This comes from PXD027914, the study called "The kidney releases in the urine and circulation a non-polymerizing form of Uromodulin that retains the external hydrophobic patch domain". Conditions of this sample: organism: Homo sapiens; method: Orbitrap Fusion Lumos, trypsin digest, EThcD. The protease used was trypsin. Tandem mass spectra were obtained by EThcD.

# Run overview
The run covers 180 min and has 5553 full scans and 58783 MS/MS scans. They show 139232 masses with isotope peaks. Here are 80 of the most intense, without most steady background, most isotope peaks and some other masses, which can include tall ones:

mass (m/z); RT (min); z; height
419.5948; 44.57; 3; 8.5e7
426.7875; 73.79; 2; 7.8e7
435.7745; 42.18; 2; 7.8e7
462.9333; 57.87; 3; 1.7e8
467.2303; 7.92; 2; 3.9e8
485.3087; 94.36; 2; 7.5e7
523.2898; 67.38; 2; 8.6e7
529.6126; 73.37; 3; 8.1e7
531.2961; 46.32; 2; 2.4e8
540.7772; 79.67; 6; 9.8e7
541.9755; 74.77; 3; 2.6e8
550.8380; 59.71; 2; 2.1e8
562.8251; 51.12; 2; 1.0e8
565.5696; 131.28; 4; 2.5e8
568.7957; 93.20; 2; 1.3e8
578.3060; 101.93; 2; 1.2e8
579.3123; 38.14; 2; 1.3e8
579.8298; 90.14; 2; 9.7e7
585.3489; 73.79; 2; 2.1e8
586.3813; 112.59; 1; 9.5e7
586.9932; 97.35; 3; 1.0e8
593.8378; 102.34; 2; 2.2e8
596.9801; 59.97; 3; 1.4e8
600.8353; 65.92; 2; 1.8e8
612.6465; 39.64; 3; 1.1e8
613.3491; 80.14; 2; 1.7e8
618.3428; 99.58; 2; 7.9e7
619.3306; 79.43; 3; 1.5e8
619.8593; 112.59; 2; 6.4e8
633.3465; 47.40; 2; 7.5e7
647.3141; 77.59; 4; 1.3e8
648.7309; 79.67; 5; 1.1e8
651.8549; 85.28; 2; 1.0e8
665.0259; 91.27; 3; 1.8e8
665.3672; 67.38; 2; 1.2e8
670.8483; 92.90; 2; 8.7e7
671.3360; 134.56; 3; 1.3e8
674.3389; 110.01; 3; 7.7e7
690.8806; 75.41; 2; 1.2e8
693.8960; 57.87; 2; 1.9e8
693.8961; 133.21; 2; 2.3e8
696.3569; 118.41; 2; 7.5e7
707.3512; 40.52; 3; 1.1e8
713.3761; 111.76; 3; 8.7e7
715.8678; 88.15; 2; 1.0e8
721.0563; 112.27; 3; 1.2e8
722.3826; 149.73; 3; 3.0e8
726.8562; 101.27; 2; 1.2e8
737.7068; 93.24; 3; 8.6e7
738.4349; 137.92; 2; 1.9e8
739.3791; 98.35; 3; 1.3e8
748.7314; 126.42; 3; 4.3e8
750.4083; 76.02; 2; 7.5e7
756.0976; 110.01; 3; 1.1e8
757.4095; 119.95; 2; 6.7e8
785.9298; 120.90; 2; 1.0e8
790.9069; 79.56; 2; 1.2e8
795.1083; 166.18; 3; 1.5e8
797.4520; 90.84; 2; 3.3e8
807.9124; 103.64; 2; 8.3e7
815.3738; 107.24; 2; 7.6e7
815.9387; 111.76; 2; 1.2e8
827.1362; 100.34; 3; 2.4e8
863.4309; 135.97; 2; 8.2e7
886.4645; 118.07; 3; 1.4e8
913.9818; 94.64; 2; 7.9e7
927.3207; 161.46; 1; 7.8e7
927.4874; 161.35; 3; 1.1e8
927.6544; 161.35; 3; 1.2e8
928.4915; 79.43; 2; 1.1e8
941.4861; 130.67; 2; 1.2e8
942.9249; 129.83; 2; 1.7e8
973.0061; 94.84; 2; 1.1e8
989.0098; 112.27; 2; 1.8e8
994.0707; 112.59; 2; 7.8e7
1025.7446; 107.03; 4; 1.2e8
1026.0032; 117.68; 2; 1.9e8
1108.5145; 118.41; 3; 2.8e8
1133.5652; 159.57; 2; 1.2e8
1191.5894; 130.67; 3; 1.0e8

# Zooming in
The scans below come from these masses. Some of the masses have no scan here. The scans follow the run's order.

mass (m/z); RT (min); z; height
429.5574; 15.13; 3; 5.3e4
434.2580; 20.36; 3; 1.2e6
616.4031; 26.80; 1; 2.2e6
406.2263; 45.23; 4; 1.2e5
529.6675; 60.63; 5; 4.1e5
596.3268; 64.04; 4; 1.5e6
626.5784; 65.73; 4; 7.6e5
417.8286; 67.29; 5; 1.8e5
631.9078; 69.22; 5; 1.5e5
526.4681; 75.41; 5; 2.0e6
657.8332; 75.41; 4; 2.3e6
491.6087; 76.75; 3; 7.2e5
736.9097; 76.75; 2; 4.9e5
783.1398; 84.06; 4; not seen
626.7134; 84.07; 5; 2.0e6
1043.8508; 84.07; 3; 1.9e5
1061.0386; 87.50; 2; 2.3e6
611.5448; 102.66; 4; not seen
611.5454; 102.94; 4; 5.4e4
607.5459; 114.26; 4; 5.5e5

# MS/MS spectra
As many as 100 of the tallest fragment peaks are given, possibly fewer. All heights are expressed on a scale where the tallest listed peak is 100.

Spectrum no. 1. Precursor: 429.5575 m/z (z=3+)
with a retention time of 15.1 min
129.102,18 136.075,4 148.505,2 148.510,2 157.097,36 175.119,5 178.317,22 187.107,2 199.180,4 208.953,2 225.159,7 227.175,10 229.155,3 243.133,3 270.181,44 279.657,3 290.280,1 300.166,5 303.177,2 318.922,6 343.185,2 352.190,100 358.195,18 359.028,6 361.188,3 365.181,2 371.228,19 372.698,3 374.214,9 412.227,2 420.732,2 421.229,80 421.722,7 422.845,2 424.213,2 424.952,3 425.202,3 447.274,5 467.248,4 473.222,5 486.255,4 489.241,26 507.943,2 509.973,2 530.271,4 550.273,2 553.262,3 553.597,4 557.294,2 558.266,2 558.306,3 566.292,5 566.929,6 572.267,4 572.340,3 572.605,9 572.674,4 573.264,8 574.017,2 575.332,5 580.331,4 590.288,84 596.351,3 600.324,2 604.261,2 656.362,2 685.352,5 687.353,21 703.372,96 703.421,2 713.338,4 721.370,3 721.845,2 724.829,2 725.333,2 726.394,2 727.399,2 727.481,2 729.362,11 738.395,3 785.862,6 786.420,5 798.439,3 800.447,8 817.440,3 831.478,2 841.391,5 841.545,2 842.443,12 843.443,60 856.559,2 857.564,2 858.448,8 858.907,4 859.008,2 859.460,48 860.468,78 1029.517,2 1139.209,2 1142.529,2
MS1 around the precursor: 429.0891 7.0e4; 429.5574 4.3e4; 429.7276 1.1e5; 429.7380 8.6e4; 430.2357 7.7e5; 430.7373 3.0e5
Annotated peaks: y4 at 566.292, y5 at 729.362, y5(2+) at 365.181, z4 at 550.273, z5 at 713.338, z6 at 841.391, b5 at 558.306, b5(2+) at 279.657, b6 at 721.370, b6(2+) at 361.188, c4 at 447.274, c5 at 575.332, c6 at 738.395, c8 at 1029.517, y1-H2O at 129.102, Y immonium at 136.075
Best candidate: KAVMQYYQQK (75%); alternatively anything else (25%)
Another precursor seems to contribute: GVLTDAQR, charge 2, m/z 430.24; its peaks: b2 at 157.097, y1 at 175.119, b3 at 270.181, y2 at 303.177, b4 at 371.228, y3 at 374.214, b5 at 486.255, y4 at 489.241, b6 at 557.294, y5 at 590.288, b7 at 685.352, y6 at 703.372

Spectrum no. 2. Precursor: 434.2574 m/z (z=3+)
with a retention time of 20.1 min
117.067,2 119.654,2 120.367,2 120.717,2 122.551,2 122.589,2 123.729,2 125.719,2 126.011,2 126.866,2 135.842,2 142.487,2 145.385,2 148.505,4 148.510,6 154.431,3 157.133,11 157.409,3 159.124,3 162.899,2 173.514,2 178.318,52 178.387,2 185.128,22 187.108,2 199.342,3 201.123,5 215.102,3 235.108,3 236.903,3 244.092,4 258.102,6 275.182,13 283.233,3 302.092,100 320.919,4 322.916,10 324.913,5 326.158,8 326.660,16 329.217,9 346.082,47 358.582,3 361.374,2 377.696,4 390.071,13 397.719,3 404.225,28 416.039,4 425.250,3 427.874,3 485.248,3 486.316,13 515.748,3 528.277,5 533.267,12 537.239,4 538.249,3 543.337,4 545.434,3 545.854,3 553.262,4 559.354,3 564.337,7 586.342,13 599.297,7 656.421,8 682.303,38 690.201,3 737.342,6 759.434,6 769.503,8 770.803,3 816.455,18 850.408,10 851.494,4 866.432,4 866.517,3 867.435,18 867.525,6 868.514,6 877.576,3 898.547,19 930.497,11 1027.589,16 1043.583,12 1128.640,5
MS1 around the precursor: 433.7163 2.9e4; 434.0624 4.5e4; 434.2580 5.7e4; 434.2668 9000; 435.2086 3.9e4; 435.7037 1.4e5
Annotated peaks: y5 at 559.354, z4 at 486.316, z5 at 543.337, z6 at 656.421, z7 at 769.503, z8 at 898.547, z9 at 1027.589, z10 at 1128.640, c2 at 275.182, c3 at 404.225, c4 at 533.267, c6 at 759.434, c7 at 816.455, c8 at 930.497, c9 at 1043.583, c10(2+) at 586.342
Best candidate: RTEEILGNLKK (99%)

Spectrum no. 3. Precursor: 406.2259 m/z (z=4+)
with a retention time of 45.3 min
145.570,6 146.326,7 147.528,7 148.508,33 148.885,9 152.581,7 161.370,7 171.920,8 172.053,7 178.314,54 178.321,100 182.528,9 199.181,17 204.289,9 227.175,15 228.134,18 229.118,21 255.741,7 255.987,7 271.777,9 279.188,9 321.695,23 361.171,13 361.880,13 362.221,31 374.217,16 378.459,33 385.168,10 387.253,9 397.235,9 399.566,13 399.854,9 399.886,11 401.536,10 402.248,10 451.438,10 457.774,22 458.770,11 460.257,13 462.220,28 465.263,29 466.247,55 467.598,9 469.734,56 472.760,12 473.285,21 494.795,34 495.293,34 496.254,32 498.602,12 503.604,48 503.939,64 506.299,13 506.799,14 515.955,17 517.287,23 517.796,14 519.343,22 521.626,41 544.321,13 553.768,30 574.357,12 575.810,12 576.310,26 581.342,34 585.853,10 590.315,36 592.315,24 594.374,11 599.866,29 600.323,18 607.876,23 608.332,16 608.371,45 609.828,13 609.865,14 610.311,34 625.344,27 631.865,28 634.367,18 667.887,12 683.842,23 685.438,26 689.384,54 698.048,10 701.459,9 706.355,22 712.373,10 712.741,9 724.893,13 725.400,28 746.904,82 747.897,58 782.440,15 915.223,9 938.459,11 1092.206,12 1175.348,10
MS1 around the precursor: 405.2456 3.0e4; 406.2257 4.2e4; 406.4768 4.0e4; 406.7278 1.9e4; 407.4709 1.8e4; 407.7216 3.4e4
Annotated peaks: y6 at 701.459, y12(3+) at 465.263, y13(3+) at 503.604, z3 at 374.217, z4 at 473.285, z6 at 685.438, z10(2+) at 581.342, z11(2+) at 631.865, b2 at 229.118, c3 at 361.171, c4 at 462.220, c5 at 590.315, c8 at 938.459, c8(2+) at 469.734, c10(2+) at 575.810, c11(2+) at 625.344, c13(2+) at 746.904, y13(3+) iso1 at 503.939
Best candidate: IDDTKNFSLVVKDK (99%)

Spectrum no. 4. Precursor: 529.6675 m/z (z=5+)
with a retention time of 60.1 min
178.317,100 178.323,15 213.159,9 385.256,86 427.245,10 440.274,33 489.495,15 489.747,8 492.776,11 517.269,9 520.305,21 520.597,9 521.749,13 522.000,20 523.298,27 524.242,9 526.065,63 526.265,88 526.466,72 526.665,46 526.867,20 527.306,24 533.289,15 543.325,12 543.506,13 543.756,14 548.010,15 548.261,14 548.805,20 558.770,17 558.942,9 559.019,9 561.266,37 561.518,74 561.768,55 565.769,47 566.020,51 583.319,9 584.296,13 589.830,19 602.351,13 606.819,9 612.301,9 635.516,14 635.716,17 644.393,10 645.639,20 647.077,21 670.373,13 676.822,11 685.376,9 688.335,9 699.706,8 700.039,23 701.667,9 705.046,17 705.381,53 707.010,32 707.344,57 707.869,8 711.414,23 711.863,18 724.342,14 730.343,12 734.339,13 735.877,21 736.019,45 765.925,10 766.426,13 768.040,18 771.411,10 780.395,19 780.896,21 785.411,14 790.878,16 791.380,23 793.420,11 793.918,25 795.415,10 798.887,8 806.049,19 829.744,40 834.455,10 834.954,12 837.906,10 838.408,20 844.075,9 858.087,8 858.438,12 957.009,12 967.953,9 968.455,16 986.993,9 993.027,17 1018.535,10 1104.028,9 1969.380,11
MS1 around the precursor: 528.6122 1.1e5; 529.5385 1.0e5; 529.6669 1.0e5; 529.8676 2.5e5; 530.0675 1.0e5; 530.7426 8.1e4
Annotated peaks: y3 at 385.256, y5 at 543.325, y14(2+) at 798.887, z4 at 440.274, z5 at 527.306, z11(2+) at 612.301, z12(2+) at 676.822, z13(2+) at 734.339, z14(2+) at 790.878, z17(2+) at 967.953, z17(3+) at 645.639, z18(3+) at 688.335, z21(3+) at 806.049, b2 at 213.159, b19(3+) at 730.343, c5 at 583.319, c6 at 711.414, c9(2+) at 533.289, c10(2+) at 589.830, c12(2+) at 711.863, c13(2+) at 780.395, c13(3+) at 520.597, c14(2+) at 837.906, c14(3+) at 558.942, c18(3+) at 707.010, c19(3+) at 736.019, c22(3+) at 829.744, precursor-H2O(5+) at 526.065, precursor-NH3(5+) at 526.265, precursor-NH3(5+) iso1 at 526.466, precursor-NH3(5+) iso2 at 526.665, precursor-NH3(5+) iso3 at 526.867, c18(3+) iso1 at 707.344, c13(2+) iso1 at 780.896, z14(2+) iso1 at 791.380, z17(2+) iso1 at 968.455
Best candidate: VLDTHKEPQLDEHDLPSM[Oxidation]SAPLR (99%)

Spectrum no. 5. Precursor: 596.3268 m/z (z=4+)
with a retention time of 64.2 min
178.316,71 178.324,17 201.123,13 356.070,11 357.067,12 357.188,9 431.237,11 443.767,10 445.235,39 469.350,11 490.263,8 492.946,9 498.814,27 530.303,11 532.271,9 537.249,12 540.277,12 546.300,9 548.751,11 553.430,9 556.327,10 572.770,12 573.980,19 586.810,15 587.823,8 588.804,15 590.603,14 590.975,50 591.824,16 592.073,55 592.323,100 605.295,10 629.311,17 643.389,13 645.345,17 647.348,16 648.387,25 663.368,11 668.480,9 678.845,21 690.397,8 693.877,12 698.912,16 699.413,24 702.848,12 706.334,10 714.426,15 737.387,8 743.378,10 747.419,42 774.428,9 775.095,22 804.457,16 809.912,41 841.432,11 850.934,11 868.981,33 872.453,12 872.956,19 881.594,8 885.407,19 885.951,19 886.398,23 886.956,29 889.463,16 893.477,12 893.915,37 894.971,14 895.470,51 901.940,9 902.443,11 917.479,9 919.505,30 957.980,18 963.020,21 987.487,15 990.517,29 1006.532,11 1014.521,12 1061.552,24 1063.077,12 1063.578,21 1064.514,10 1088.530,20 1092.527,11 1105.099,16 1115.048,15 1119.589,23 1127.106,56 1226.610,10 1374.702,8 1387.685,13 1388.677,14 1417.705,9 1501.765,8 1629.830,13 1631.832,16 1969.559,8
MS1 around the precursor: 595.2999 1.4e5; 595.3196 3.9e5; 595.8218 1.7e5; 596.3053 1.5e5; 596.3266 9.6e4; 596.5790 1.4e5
Annotated peaks: y6 at 663.368, y8 at 889.463, y8(2+) at 445.235, y17(2+) at 901.940, z5 at 546.300, z6 at 647.348, z9 at 987.487, z10 at 1088.530, z13 at 1387.685, z18(2+) at 957.980, z19(2+) at 1014.521, z21(2+) at 1119.589, b13(2+) at 690.397, b14(2+) at 747.419, b16(3+) at 573.980, c4 at 469.350, c6 at 668.480, c8 at 881.594, c9(2+) at 498.814, c10(2+) at 556.327, c12(2+) at 648.387, c13(2+) at 698.912, c15(2+) at 804.457, c16(2+) at 868.981, c17(2+) at 919.505, c18(2+) at 963.020, c19(2+) at 1006.532, c20(2+) at 1063.077, c21(2+) at 1127.106, precursor-H2O(4+) at 591.824, precursor-NH3(4+) at 592.073, precursor-NH3(4+) iso1 at 592.323, c13(2+) iso1 at 699.413, y17(2+) iso1 at 902.443, c20(2+) iso1 at 1063.578, z13 iso1 at 1388.677
Best candidate: KIPLKANVDDALTNPETSSIQK (99%)

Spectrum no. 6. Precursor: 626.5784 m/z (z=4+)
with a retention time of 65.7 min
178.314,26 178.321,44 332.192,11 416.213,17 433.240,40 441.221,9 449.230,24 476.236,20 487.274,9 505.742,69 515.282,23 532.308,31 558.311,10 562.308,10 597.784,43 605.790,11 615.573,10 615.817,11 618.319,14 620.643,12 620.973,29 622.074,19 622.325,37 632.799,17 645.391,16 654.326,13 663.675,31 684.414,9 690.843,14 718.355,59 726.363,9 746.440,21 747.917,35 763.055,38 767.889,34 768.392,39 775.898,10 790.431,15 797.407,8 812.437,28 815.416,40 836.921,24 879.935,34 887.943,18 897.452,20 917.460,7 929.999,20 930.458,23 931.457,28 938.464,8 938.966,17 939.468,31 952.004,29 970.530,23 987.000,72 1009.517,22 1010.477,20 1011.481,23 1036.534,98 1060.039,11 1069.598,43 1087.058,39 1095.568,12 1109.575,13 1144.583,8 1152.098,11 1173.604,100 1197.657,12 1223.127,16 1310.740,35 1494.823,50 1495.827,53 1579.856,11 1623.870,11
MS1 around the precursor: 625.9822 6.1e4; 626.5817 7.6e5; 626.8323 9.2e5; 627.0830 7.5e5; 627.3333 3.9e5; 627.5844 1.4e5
Annotated peaks: y5 at 618.319, y8 at 897.452, y8(2+) at 449.230, y11(2+) at 605.790, y13(2+) at 690.843, y14(2+) at 726.363, y15(2+) at 775.898, y17(2+) at 887.943, y18(2+) at 938.464, y19(3+) at 663.675, y22(2+) at 1152.098, y22(3+) at 768.392, y23(3+) at 797.407, z4 at 487.274, z8(2+) at 441.221, z9 at 1010.477, z9(2+) at 505.742, z11(2+) at 597.784, z12(2+) at 654.326, z14(2+) at 718.355, z15(2+) at 767.889, z17(2+) at 879.935, z18(2+) at 930.458, z18(3+) at 620.643, z19(2+) at 987.000, z20(2+) at 1036.534, z21(2+) at 1087.058, z22(3+) at 763.055, b4 at 416.213, b5 at 515.282, b11(2+) at 562.308, c3 at 332.192, c4 at 433.240, c5 at 532.308, c6 at 645.391, c7 at 746.440, c9 at 970.530, c10 at 1069.598, c12 at 1197.657, c13 at 1310.740, c15 at 1494.823, c15(2+) at 747.917, c16 at 1623.870, c16(2+) at 812.437, c19(2+) at 952.004, c20(2+) at 1009.517, c21(2+) at 1060.039, c22(2+) at 1109.575, c23(2+) at 1173.604, z9+H at 1011.481, precursor-H2O(4+) at 622.074, precursor-NH3(4+) at 622.325, y18(2+) iso1 at 938.966, y18(2+) iso2 at 939.468, c15 iso1 at 1495.827
Best candidate: LSNTVLTSHVAGLSPEAAHDTVQR (99%)

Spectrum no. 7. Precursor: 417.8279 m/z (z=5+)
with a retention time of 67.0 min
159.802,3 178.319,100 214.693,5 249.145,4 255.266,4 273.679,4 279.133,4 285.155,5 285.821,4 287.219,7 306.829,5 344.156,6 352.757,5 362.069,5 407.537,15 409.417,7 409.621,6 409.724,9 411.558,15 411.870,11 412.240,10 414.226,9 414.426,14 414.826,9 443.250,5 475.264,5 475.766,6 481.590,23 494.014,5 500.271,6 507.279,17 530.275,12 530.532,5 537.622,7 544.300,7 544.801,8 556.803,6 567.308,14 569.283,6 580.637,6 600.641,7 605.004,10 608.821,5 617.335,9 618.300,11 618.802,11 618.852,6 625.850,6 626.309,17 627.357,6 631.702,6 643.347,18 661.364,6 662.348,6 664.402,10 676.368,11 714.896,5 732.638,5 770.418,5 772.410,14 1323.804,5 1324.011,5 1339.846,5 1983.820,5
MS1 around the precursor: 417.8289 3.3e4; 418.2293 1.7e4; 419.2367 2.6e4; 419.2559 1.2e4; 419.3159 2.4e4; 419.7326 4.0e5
Annotated peaks: y9(2+) at 556.803, y11(3+) at 443.250, y12(3+) at 481.590, z8(2+) at 500.271, z13(2+) at 770.418, z15(3+) at 600.641, b4 at 530.275, c2 at 287.219, c9(2+) at 544.300, c10(2+) at 608.821, c12(2+) at 714.896, c13(2+) at 772.410, c14(3+) at 567.308, c15(3+) at 605.004, precursor-H2O(5+) at 414.226, precursor-NH3(5+) at 414.426, c9(2+) iso1 at 544.801
Best candidate: IRMEIDSKPEVLDRLDR (99%)

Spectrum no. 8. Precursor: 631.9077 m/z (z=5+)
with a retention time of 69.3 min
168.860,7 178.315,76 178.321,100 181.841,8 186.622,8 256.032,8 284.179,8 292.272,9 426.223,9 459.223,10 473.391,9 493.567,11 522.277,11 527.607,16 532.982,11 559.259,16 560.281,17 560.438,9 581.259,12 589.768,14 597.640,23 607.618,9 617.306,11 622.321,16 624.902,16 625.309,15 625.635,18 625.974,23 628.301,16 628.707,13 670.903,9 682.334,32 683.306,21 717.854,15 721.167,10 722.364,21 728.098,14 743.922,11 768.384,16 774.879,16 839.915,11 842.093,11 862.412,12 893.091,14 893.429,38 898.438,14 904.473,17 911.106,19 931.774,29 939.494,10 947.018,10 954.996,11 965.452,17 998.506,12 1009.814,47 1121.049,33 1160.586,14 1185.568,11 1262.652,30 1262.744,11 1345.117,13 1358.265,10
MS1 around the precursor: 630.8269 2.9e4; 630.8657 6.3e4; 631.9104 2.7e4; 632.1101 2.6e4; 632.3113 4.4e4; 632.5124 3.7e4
Annotated peaks: y13(2+) at 683.306, y14(3+) at 493.567, y25(3+) at 898.438, z4 at 426.223, z9(2+) at 459.223, z11(2+) at 581.259, z21(3+) at 722.364, z25(3+) at 893.091, b16(3+) at 597.640, c12(2+) at 682.334, c13(2+) at 717.854, c16(2+) at 904.473, c17(2+) at 954.996, c25(3+) at 911.106, precursor-H2O(5+) at 628.301, z25(3+) iso1 at 893.429
Best candidate: FVTDYPDHKGSVAFLITSDEEGPAHHGTK (40%); alternatively anything else (60%)

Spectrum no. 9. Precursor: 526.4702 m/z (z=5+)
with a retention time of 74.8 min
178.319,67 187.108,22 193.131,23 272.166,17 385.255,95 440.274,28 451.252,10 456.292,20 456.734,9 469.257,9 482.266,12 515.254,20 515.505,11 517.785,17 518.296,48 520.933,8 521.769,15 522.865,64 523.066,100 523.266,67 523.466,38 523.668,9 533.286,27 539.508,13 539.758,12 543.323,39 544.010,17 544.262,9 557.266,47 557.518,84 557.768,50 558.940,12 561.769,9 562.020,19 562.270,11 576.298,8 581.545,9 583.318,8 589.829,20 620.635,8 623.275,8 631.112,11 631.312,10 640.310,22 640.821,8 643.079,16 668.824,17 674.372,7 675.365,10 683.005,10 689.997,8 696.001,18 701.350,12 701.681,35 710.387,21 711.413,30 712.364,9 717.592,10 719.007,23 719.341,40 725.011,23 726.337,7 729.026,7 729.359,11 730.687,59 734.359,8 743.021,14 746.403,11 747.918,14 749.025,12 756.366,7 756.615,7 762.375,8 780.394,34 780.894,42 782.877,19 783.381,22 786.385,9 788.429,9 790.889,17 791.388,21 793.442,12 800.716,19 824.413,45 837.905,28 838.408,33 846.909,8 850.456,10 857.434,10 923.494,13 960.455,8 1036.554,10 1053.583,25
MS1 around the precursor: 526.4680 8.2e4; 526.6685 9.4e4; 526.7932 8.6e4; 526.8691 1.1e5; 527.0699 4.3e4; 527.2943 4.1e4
Compared with scan 4, the neutral mass is about 15.99 Da lighter. Recurring here: scan 4's c9(2+), c10(2+), c13(2+), c14(2+), c14(3+), y3, y5 and z4. Shifted by that mass, divided by the ion's charge: scan 4's b19(3+) to 725.011, c18(3+) to 701.681, c19(3+) to 730.687, c22(3+) to 824.413, y14(2+) to 790.889.
Annotated peaks: y3 at 385.255, y3(2+) at 193.131, y4 at 456.292, y5 at 543.323, y5(2+) at 272.166, y14(2+) at 790.889, z4 at 440.274, z12(2+) at 668.824, z13(2+) at 726.337, z14(2+) at 782.877, z15(2+) at 846.909, z17(3+) at 640.310, z18(3+) at 683.005, z20(3+) at 762.375, z21(3+) at 800.716, z22(3+) at 838.408, b18(3+) at 696.001, b19(3+) at 725.011, c5 at 583.318, c6 at 711.413, c8(2+) at 469.257, c9(2+) at 533.286, c10(2+) at 589.829, c13(2+) at 780.394, c14(2+) at 837.905, c14(3+) at 558.940, c18(3+) at 701.681, c19(3+) at 730.687, c22(3+) at 824.413, precursor-H2O(5+) at 522.865, precursor-NH3(5+) at 523.066, precursor-NH3(5+) iso1 at 523.266, precursor-NH3(5+) iso2 at 523.466, precursor-NH3(5+) iso3 at 523.668, c13(2+) iso1 at 780.894, z14(2+) iso1 at 783.381, y14(2+) iso1 at 791.388
Best candidate: VLDTHKEPQLDEHDLPSMSAPLR (99%)

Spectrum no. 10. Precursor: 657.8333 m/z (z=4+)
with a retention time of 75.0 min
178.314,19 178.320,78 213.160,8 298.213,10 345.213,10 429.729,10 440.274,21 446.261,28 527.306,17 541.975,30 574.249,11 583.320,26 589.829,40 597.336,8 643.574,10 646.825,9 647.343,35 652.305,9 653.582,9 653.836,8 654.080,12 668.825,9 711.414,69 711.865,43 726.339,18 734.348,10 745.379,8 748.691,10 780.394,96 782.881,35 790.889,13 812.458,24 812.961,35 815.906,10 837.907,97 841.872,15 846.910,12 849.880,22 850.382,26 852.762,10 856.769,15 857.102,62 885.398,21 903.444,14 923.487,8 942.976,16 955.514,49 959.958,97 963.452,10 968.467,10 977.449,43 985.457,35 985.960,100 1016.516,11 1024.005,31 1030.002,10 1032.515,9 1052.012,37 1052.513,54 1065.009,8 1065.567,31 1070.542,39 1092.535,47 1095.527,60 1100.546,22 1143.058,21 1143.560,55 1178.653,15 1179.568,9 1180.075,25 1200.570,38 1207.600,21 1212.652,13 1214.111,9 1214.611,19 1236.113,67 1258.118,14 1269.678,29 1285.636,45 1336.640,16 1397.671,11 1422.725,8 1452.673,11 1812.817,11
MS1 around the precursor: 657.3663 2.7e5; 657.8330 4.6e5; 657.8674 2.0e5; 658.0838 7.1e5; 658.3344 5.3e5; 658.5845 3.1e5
Same neutral mass as scan 9, at another charge and at about the same time. The peaks in common include scan 9's c13(2+), c14(2+), y14(2+), z4, z12(2+), z13(2+), z14(2+) and z15(2+).
Annotated peaks: y8(2+) at 429.729, y13(2+) at 734.348, y14(2+) at 790.889, y16(2+) at 903.444, y19(2+) at 1100.546, z4 at 440.274, z5 at 527.306, z7 at 745.379, z9 at 955.514, z10 at 1070.542, z11 at 1207.600, z12 at 1336.640, z12(2+) at 668.825, z13(2+) at 726.339, z14(2+) at 782.881, z15(2+) at 846.910, z17(2+) at 959.958, z18(2+) at 1024.005, z19(2+) at 1092.535, z20(2+) at 1143.058, z21(2+) at 1200.570, b2 at 213.160, b20(3+) at 748.691, c3 at 345.213, c4 at 446.261, c5 at 583.320, c6 at 711.414, c9 at 1065.567, c10 at 1178.653, c10(2+) at 589.829, c11(2+) at 647.343, c12 at 1422.725, c12(2+) at 711.865, c13(2+) at 780.394, c14(2+) at 837.907, c16(2+) at 942.976, c18(2+) at 1052.012, c19(2+) at 1095.527, c21(2+) at 1179.568, c22(2+) at 1236.113, z13+H at 1452.673, precursor-NH3(4+) at 653.582, precursor-NH3(4+) iso1 at 653.836, c18(2+) iso1 at 1052.513, z20(2+) iso1 at 1143.560
Best candidate: VLDTHKEPQLDEHDLPSMSAPLR (99%)

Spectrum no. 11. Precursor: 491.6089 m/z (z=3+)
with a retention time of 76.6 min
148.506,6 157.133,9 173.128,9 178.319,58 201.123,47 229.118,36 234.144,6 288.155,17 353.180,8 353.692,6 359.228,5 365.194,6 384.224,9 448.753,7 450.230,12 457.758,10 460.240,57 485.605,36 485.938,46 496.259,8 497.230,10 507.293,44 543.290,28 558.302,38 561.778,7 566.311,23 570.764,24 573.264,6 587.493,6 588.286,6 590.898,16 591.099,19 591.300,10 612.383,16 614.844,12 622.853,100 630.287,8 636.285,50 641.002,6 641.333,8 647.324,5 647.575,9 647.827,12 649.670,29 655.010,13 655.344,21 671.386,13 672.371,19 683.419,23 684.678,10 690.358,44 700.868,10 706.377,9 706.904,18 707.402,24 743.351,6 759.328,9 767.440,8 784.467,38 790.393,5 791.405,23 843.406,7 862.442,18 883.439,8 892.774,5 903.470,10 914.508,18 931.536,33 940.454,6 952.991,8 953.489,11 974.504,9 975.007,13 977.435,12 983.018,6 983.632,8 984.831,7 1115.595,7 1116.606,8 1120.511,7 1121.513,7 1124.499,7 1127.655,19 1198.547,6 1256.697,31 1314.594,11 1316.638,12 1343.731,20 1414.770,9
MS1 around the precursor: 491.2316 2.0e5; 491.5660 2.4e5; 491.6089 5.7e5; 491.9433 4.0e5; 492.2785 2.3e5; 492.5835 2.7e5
Annotated peaks: y2 at 234.144, y4 at 460.240, y6 at 706.377, y6(2+) at 353.692, y10(2+) at 566.311, y11(2+) at 622.853, z5 at 543.290, z6 at 690.358, z7 at 791.405, z8 at 862.442, z10 at 1115.595, z10(2+) at 558.302, z11(2+) at 614.844, z12(2+) at 671.386, b2 at 229.118, b7 at 767.440, b7(2+) at 384.224, b8 at 914.508, b8(2+) at 457.758, b9(2+) at 507.293, c3 at 359.228, c5 at 612.383, c6 at 683.419, c7 at 784.467, c8 at 931.536, c10 at 1127.655, c11 at 1256.697, c12 at 1343.731, c12(2+) at 672.371, y7-NH3 at 790.393, z10+H at 1116.606, b8-H2O(2+) at 448.753, b12-NH3(2+) at 655.344, a2 at 201.123, precursor-H2O(3+) at 485.605, precursor-H2O(3+) iso1 at 485.938
Best candidate: DLLRPATFVPESK (99%)

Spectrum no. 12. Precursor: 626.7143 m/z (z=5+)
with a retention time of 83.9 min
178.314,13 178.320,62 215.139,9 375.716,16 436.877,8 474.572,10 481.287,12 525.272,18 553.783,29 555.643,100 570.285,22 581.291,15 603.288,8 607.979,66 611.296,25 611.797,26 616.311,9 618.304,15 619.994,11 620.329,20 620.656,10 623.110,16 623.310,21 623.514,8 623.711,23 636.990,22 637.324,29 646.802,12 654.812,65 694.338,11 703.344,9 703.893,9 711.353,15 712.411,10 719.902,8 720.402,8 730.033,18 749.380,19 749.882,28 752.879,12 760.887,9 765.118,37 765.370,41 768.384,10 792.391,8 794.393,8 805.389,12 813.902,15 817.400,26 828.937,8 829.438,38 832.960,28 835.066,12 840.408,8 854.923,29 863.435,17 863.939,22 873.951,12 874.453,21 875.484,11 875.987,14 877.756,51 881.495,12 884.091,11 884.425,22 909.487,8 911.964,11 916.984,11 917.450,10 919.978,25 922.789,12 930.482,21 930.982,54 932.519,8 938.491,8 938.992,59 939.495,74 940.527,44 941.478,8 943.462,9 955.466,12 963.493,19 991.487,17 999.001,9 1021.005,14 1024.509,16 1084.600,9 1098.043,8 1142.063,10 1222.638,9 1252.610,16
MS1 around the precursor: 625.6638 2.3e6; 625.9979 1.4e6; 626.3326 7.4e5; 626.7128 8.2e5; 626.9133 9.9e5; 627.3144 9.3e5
Annotated peaks: y6(2+) at 375.716, y9(2+) at 525.272, y10(2+) at 553.783, y11(2+) at 611.296, y12(2+) at 654.812, y12(3+) at 436.877, y13(2+) at 711.353, y13(3+) at 474.572, y14(2+) at 760.887, y23(3+) at 840.408, z11(2+) at 603.288, z12(2+) at 646.802, z13(2+) at 703.344, z14(2+) at 752.879, z15(2+) at 817.400, z17(3+) at 616.311, z20(3+) at 730.033, z23(3+) at 835.066, z24(3+) at 884.091, b14(2+) at 805.389, b15(2+) at 854.923, b15(3+) at 570.285, b16(3+) at 607.979, b17(3+) at 636.990, b19(3+) at 694.338, c4 at 481.287, c8 at 943.462, c13(2+) at 749.380, c14(2+) at 813.902, c15(2+) at 863.435, c16(2+) at 919.978, c17(2+) at 963.493, c18(2+) at 1021.005, c20(2+) at 1098.043, c24(3+) at 877.756, c27(3+) at 991.487, precursor-H2O(5+) at 623.110, precursor-NH3(5+) at 623.310, y11(2+) iso1 at 611.797, precursor-NH3(5+) iso1 at 623.514, precursor-NH3(5+) iso2 at 623.711, b17(3+) iso1 at 637.324, c13(2+) iso1 at 749.882, c15(2+) iso1 at 863.939, z24(3+) iso1 at 884.425
Best candidate: HLNVFEGEQVNRGEVISDGPSDPHDILR (99%)

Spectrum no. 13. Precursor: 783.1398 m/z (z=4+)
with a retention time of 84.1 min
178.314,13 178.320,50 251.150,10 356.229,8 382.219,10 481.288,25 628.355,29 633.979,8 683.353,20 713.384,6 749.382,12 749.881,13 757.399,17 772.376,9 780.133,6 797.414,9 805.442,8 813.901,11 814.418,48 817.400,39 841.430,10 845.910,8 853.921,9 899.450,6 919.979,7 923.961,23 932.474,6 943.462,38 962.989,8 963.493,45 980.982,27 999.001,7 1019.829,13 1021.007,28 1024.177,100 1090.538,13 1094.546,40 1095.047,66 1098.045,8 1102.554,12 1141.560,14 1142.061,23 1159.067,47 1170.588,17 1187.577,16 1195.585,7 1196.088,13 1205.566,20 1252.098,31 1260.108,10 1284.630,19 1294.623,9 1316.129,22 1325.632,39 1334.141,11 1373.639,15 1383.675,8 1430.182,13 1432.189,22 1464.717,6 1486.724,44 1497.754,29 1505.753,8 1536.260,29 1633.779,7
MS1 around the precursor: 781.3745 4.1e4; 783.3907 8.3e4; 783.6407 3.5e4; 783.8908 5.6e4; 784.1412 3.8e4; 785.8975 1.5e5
The same neutral mass as scan 12, at another charge and at about the same time. Shared peaks include scan 12's c8, c13(2+), c14(2+), c16(2+), c17(2+), c18(2+), c20(2+) and z15(2+).
Annotated peaks: y16(2+) at 853.921, y20(2+) at 1102.554, y22(2+) at 1195.585, y23(2+) at 1260.108, z10 at 1090.538, z11 at 1205.566, z15 at 1633.779, z15(2+) at 817.400, z16(2+) at 845.910, z17(2+) at 923.961, z18(2+) at 980.982, z20(2+) at 1094.546, z21(2+) at 1159.067, z22(2+) at 1187.577, z23(2+) at 1252.098, z24(2+) at 1325.632, z26(2+) at 1432.189, b2 at 251.150, c3 at 382.219, c4 at 481.288, c5 at 628.355, c6 at 757.399, c7 at 814.418, c8 at 943.462, c10 at 1170.588, c11 at 1284.630, c13 at 1497.754, c13(2+) at 749.382, c14(2+) at 813.901, c16(2+) at 919.979, c17(2+) at 963.493, c18(2+) at 1021.007, c20(2+) at 1098.045, c21(2+) at 1141.560, c24(2+) at 1316.129, c25(2+) at 1373.639, c26(2+) at 1430.182, c27(2+) at 1486.724, z14+H at 1505.753, c13(2+) iso1 at 749.881, z20(2+) iso1 at 1095.047, c21(2+) iso1 at 1142.061, y22(2+) iso1 at 1196.088
Best candidate: HLNVFEGEQVNRGEVISDGPSDPHDILR (99%)

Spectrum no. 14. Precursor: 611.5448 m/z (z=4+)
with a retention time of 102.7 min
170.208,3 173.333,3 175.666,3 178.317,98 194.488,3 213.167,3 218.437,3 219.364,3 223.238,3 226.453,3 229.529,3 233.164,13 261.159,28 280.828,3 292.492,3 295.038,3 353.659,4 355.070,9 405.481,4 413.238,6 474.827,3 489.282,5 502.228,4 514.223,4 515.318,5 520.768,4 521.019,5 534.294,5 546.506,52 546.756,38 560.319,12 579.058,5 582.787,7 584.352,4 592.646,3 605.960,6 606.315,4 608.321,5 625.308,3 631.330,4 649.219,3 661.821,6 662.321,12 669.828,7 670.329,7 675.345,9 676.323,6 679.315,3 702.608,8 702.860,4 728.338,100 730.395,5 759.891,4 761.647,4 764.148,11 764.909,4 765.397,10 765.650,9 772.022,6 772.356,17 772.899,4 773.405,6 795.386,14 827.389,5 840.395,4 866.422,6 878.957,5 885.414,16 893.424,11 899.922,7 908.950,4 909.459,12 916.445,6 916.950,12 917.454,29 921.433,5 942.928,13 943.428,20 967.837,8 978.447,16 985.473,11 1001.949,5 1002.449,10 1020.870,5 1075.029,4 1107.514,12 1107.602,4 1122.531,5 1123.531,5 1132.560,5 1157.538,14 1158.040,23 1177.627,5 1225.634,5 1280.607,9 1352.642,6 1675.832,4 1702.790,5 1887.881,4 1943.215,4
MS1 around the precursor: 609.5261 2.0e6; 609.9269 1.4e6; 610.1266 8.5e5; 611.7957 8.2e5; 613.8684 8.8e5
Annotated peaks: y5 at 515.318, y12(2+) at 669.828, y15(2+) at 893.424, y19(3+) at 728.338, y19(4+) at 546.506, z10(2+) at 582.787, z12(2+) at 661.821, z15(2+) at 885.414, z16(2+) at 942.928, z17(2+) at 978.447, b2 at 261.159, c4 at 489.282, c5 at 560.319, c6 at 675.345, c8 at 985.473, c9 at 1122.531, c11 at 1280.607, c12(2+) at 676.323, c15(2+) at 899.922, c17(2+) at 1001.949, c20(2+) at 1157.538, c20(3+) at 772.022, y11-H2O(2+) at 625.308, a2 at 233.164, y19(4+) iso1 at 546.756, y12(2+) iso1 at 670.329, c20(3+) iso1 at 772.356, z16(2+) iso1 at 943.428, c17(2+) iso1 at 1002.449, c9 iso1 at 1123.531, c20(2+) iso1 at 1158.040
Best candidate: LFPNADFYHASAYHFM[Oxidation]GIPTK (99%)

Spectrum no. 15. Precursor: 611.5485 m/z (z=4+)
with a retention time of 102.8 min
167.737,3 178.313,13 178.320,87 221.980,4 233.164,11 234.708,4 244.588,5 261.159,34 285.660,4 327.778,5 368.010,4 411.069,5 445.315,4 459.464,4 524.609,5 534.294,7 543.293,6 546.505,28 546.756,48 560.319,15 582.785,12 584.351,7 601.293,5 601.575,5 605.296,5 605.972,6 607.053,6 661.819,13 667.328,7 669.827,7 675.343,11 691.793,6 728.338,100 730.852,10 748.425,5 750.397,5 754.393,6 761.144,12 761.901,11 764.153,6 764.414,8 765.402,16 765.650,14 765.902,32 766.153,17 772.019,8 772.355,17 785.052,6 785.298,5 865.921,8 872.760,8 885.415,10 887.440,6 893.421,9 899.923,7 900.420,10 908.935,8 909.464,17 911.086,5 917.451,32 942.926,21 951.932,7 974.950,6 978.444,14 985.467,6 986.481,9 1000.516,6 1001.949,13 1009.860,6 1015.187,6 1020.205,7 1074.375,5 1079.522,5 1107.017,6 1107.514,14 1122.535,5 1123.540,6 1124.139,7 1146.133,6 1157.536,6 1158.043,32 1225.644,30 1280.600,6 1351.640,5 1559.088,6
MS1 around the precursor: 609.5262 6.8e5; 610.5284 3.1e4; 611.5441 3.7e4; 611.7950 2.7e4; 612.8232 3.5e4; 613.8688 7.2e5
The same precursor as scan 14 and at about the same time. Shared peaks include scan 14's y15(2+), y19(3+), y19(4+), z10(2+), z12(2+), z15(2+), z16(2+) and z17(2+).
Annotated peaks: y12(2+) at 669.827, y15(2+) at 893.421, y19(3+) at 728.338, y19(4+) at 546.505, z10(2+) at 582.785, z12(2+) at 661.819, z15(2+) at 885.415, z16(2+) at 942.926, z17(2+) at 978.444, b2 at 261.159, b5 at 543.293, c5 at 560.319, c6 at 675.343, c8 at 985.467, c9 at 1122.535, c11 at 1280.600, c12 at 1351.640, c15(2+) at 899.923, c17(2+) at 1001.949, c19(2+) at 1107.017, c20(2+) at 1157.536, c20(3+) at 772.019, y9-NH3(2+) at 546.756, a2 at 233.164, c20(3+) iso1 at 772.355, c15(2+) iso1 at 900.420, c19(2+) iso1 at 1107.514, c9 iso1 at 1123.540
Best candidate: LFPNADFYHASAYHFM[Oxidation]GIPTK (90%)

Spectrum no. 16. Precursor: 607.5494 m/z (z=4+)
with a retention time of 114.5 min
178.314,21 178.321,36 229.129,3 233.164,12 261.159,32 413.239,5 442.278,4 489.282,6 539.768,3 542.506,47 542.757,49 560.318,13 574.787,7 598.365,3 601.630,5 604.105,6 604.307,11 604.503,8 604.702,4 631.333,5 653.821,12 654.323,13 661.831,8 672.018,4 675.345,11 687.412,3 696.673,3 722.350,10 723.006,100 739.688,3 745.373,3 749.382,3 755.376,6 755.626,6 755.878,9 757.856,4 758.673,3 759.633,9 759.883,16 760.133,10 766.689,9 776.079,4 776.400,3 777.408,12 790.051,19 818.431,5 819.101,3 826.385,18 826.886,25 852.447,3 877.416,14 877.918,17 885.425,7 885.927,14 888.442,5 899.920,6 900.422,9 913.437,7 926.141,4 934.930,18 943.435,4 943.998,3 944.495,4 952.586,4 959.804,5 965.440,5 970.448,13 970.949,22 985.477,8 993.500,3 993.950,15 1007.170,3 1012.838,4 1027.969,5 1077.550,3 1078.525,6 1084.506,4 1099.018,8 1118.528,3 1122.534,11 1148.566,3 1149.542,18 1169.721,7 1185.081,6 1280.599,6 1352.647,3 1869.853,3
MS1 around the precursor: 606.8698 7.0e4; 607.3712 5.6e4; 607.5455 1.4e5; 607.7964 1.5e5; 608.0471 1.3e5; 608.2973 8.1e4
Compared with scan 14, this peptide measures about 15.98 Da lighter. The peaks in common include scan 14's b2, c4, c5, c6, c8, c9, c11 and c15(2+). Moved by the same mass, divided by the ion's charge: that scan's c17(2+) to 993.950, c20(2+) to 1149.542, y12(2+) to 661.831, y15(2+) to 885.425, y19(3+) to 723.006.
Annotated peaks: y12(2+) at 661.831, y15(2+) at 885.425, y19(3+) at 723.006, y19(4+) at 542.506, z4 at 442.278, z7 at 777.408, z10 at 1148.566, z10(2+) at 574.787, z12(2+) at 653.821, z13(2+) at 722.350, z15(2+) at 877.416, z16(2+) at 934.930, z17(2+) at 970.448, b2 at 261.159, c4 at 489.282, c5 at 560.318, c6 at 675.345, c8 at 985.477, c9 at 1122.534, c11 at 1280.599, c13(2+) at 757.856, c14(2+) at 826.385, c15(2+) at 899.920, c16(2+) at 965.440, c17(2+) at 993.950, c19(2+) at 1099.018, c20(2+) at 1149.542, y7-NH3 at 776.400, z16+H at 1869.853, a2 at 233.164, y19(4+) iso1 at 542.757, z12(2+) iso1 at 654.323, c14(2+) iso1 at 826.886, z15(2+) iso1 at 877.918, y15(2+) iso1 at 885.927, c15(2+) iso1 at 900.422, z17(2+) iso1 at 970.949
Best candidate: LFPNADFYHASAYHFMGIPTK (90%)

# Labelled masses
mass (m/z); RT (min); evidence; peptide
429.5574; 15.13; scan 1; KAVMQYYQQK (uncertain)
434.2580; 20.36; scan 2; RTEEILGNLKK
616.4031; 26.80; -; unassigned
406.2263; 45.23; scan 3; IDDTKNFSLVVKDK
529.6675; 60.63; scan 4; VLDTHKEPQLDEHDLPSM[Oxidation]SAPLR
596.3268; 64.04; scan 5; KIPLKANVDDALTNPETSSIQK
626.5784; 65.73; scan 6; LSNTVLTSHVAGLSPEAAHDTVQR
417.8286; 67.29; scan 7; IRMEIDSKPEVLDRLDR
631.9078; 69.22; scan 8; FVTDYPDHKGSVAFLITSDEEGPAHHGTK (only a guess)
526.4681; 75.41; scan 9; VLDTHKEPQLDEHDLPSMSAPLR
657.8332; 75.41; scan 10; VLDTHKEPQLDEHDLPSMSAPLR
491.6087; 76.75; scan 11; DLLRPATFVPESK
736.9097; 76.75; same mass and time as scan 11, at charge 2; DLLRPATFVPESK
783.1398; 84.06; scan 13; HLNVFEGEQVNRGEVISDGPSDPHDILR
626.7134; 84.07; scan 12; HLNVFEGEQVNRGEVISDGPSDPHDILR
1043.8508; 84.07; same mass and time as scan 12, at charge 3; HLNVFEGEQVNRGEVISDGPSDPHDILR
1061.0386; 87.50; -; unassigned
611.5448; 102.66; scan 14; LFPNADFYHASAYHFM[Oxidation]GIPTK
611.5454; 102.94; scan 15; LFPNADFYHASAYHFM[Oxidation]GIPTK
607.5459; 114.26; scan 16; LFPNADFYHASAYHFMGIPTK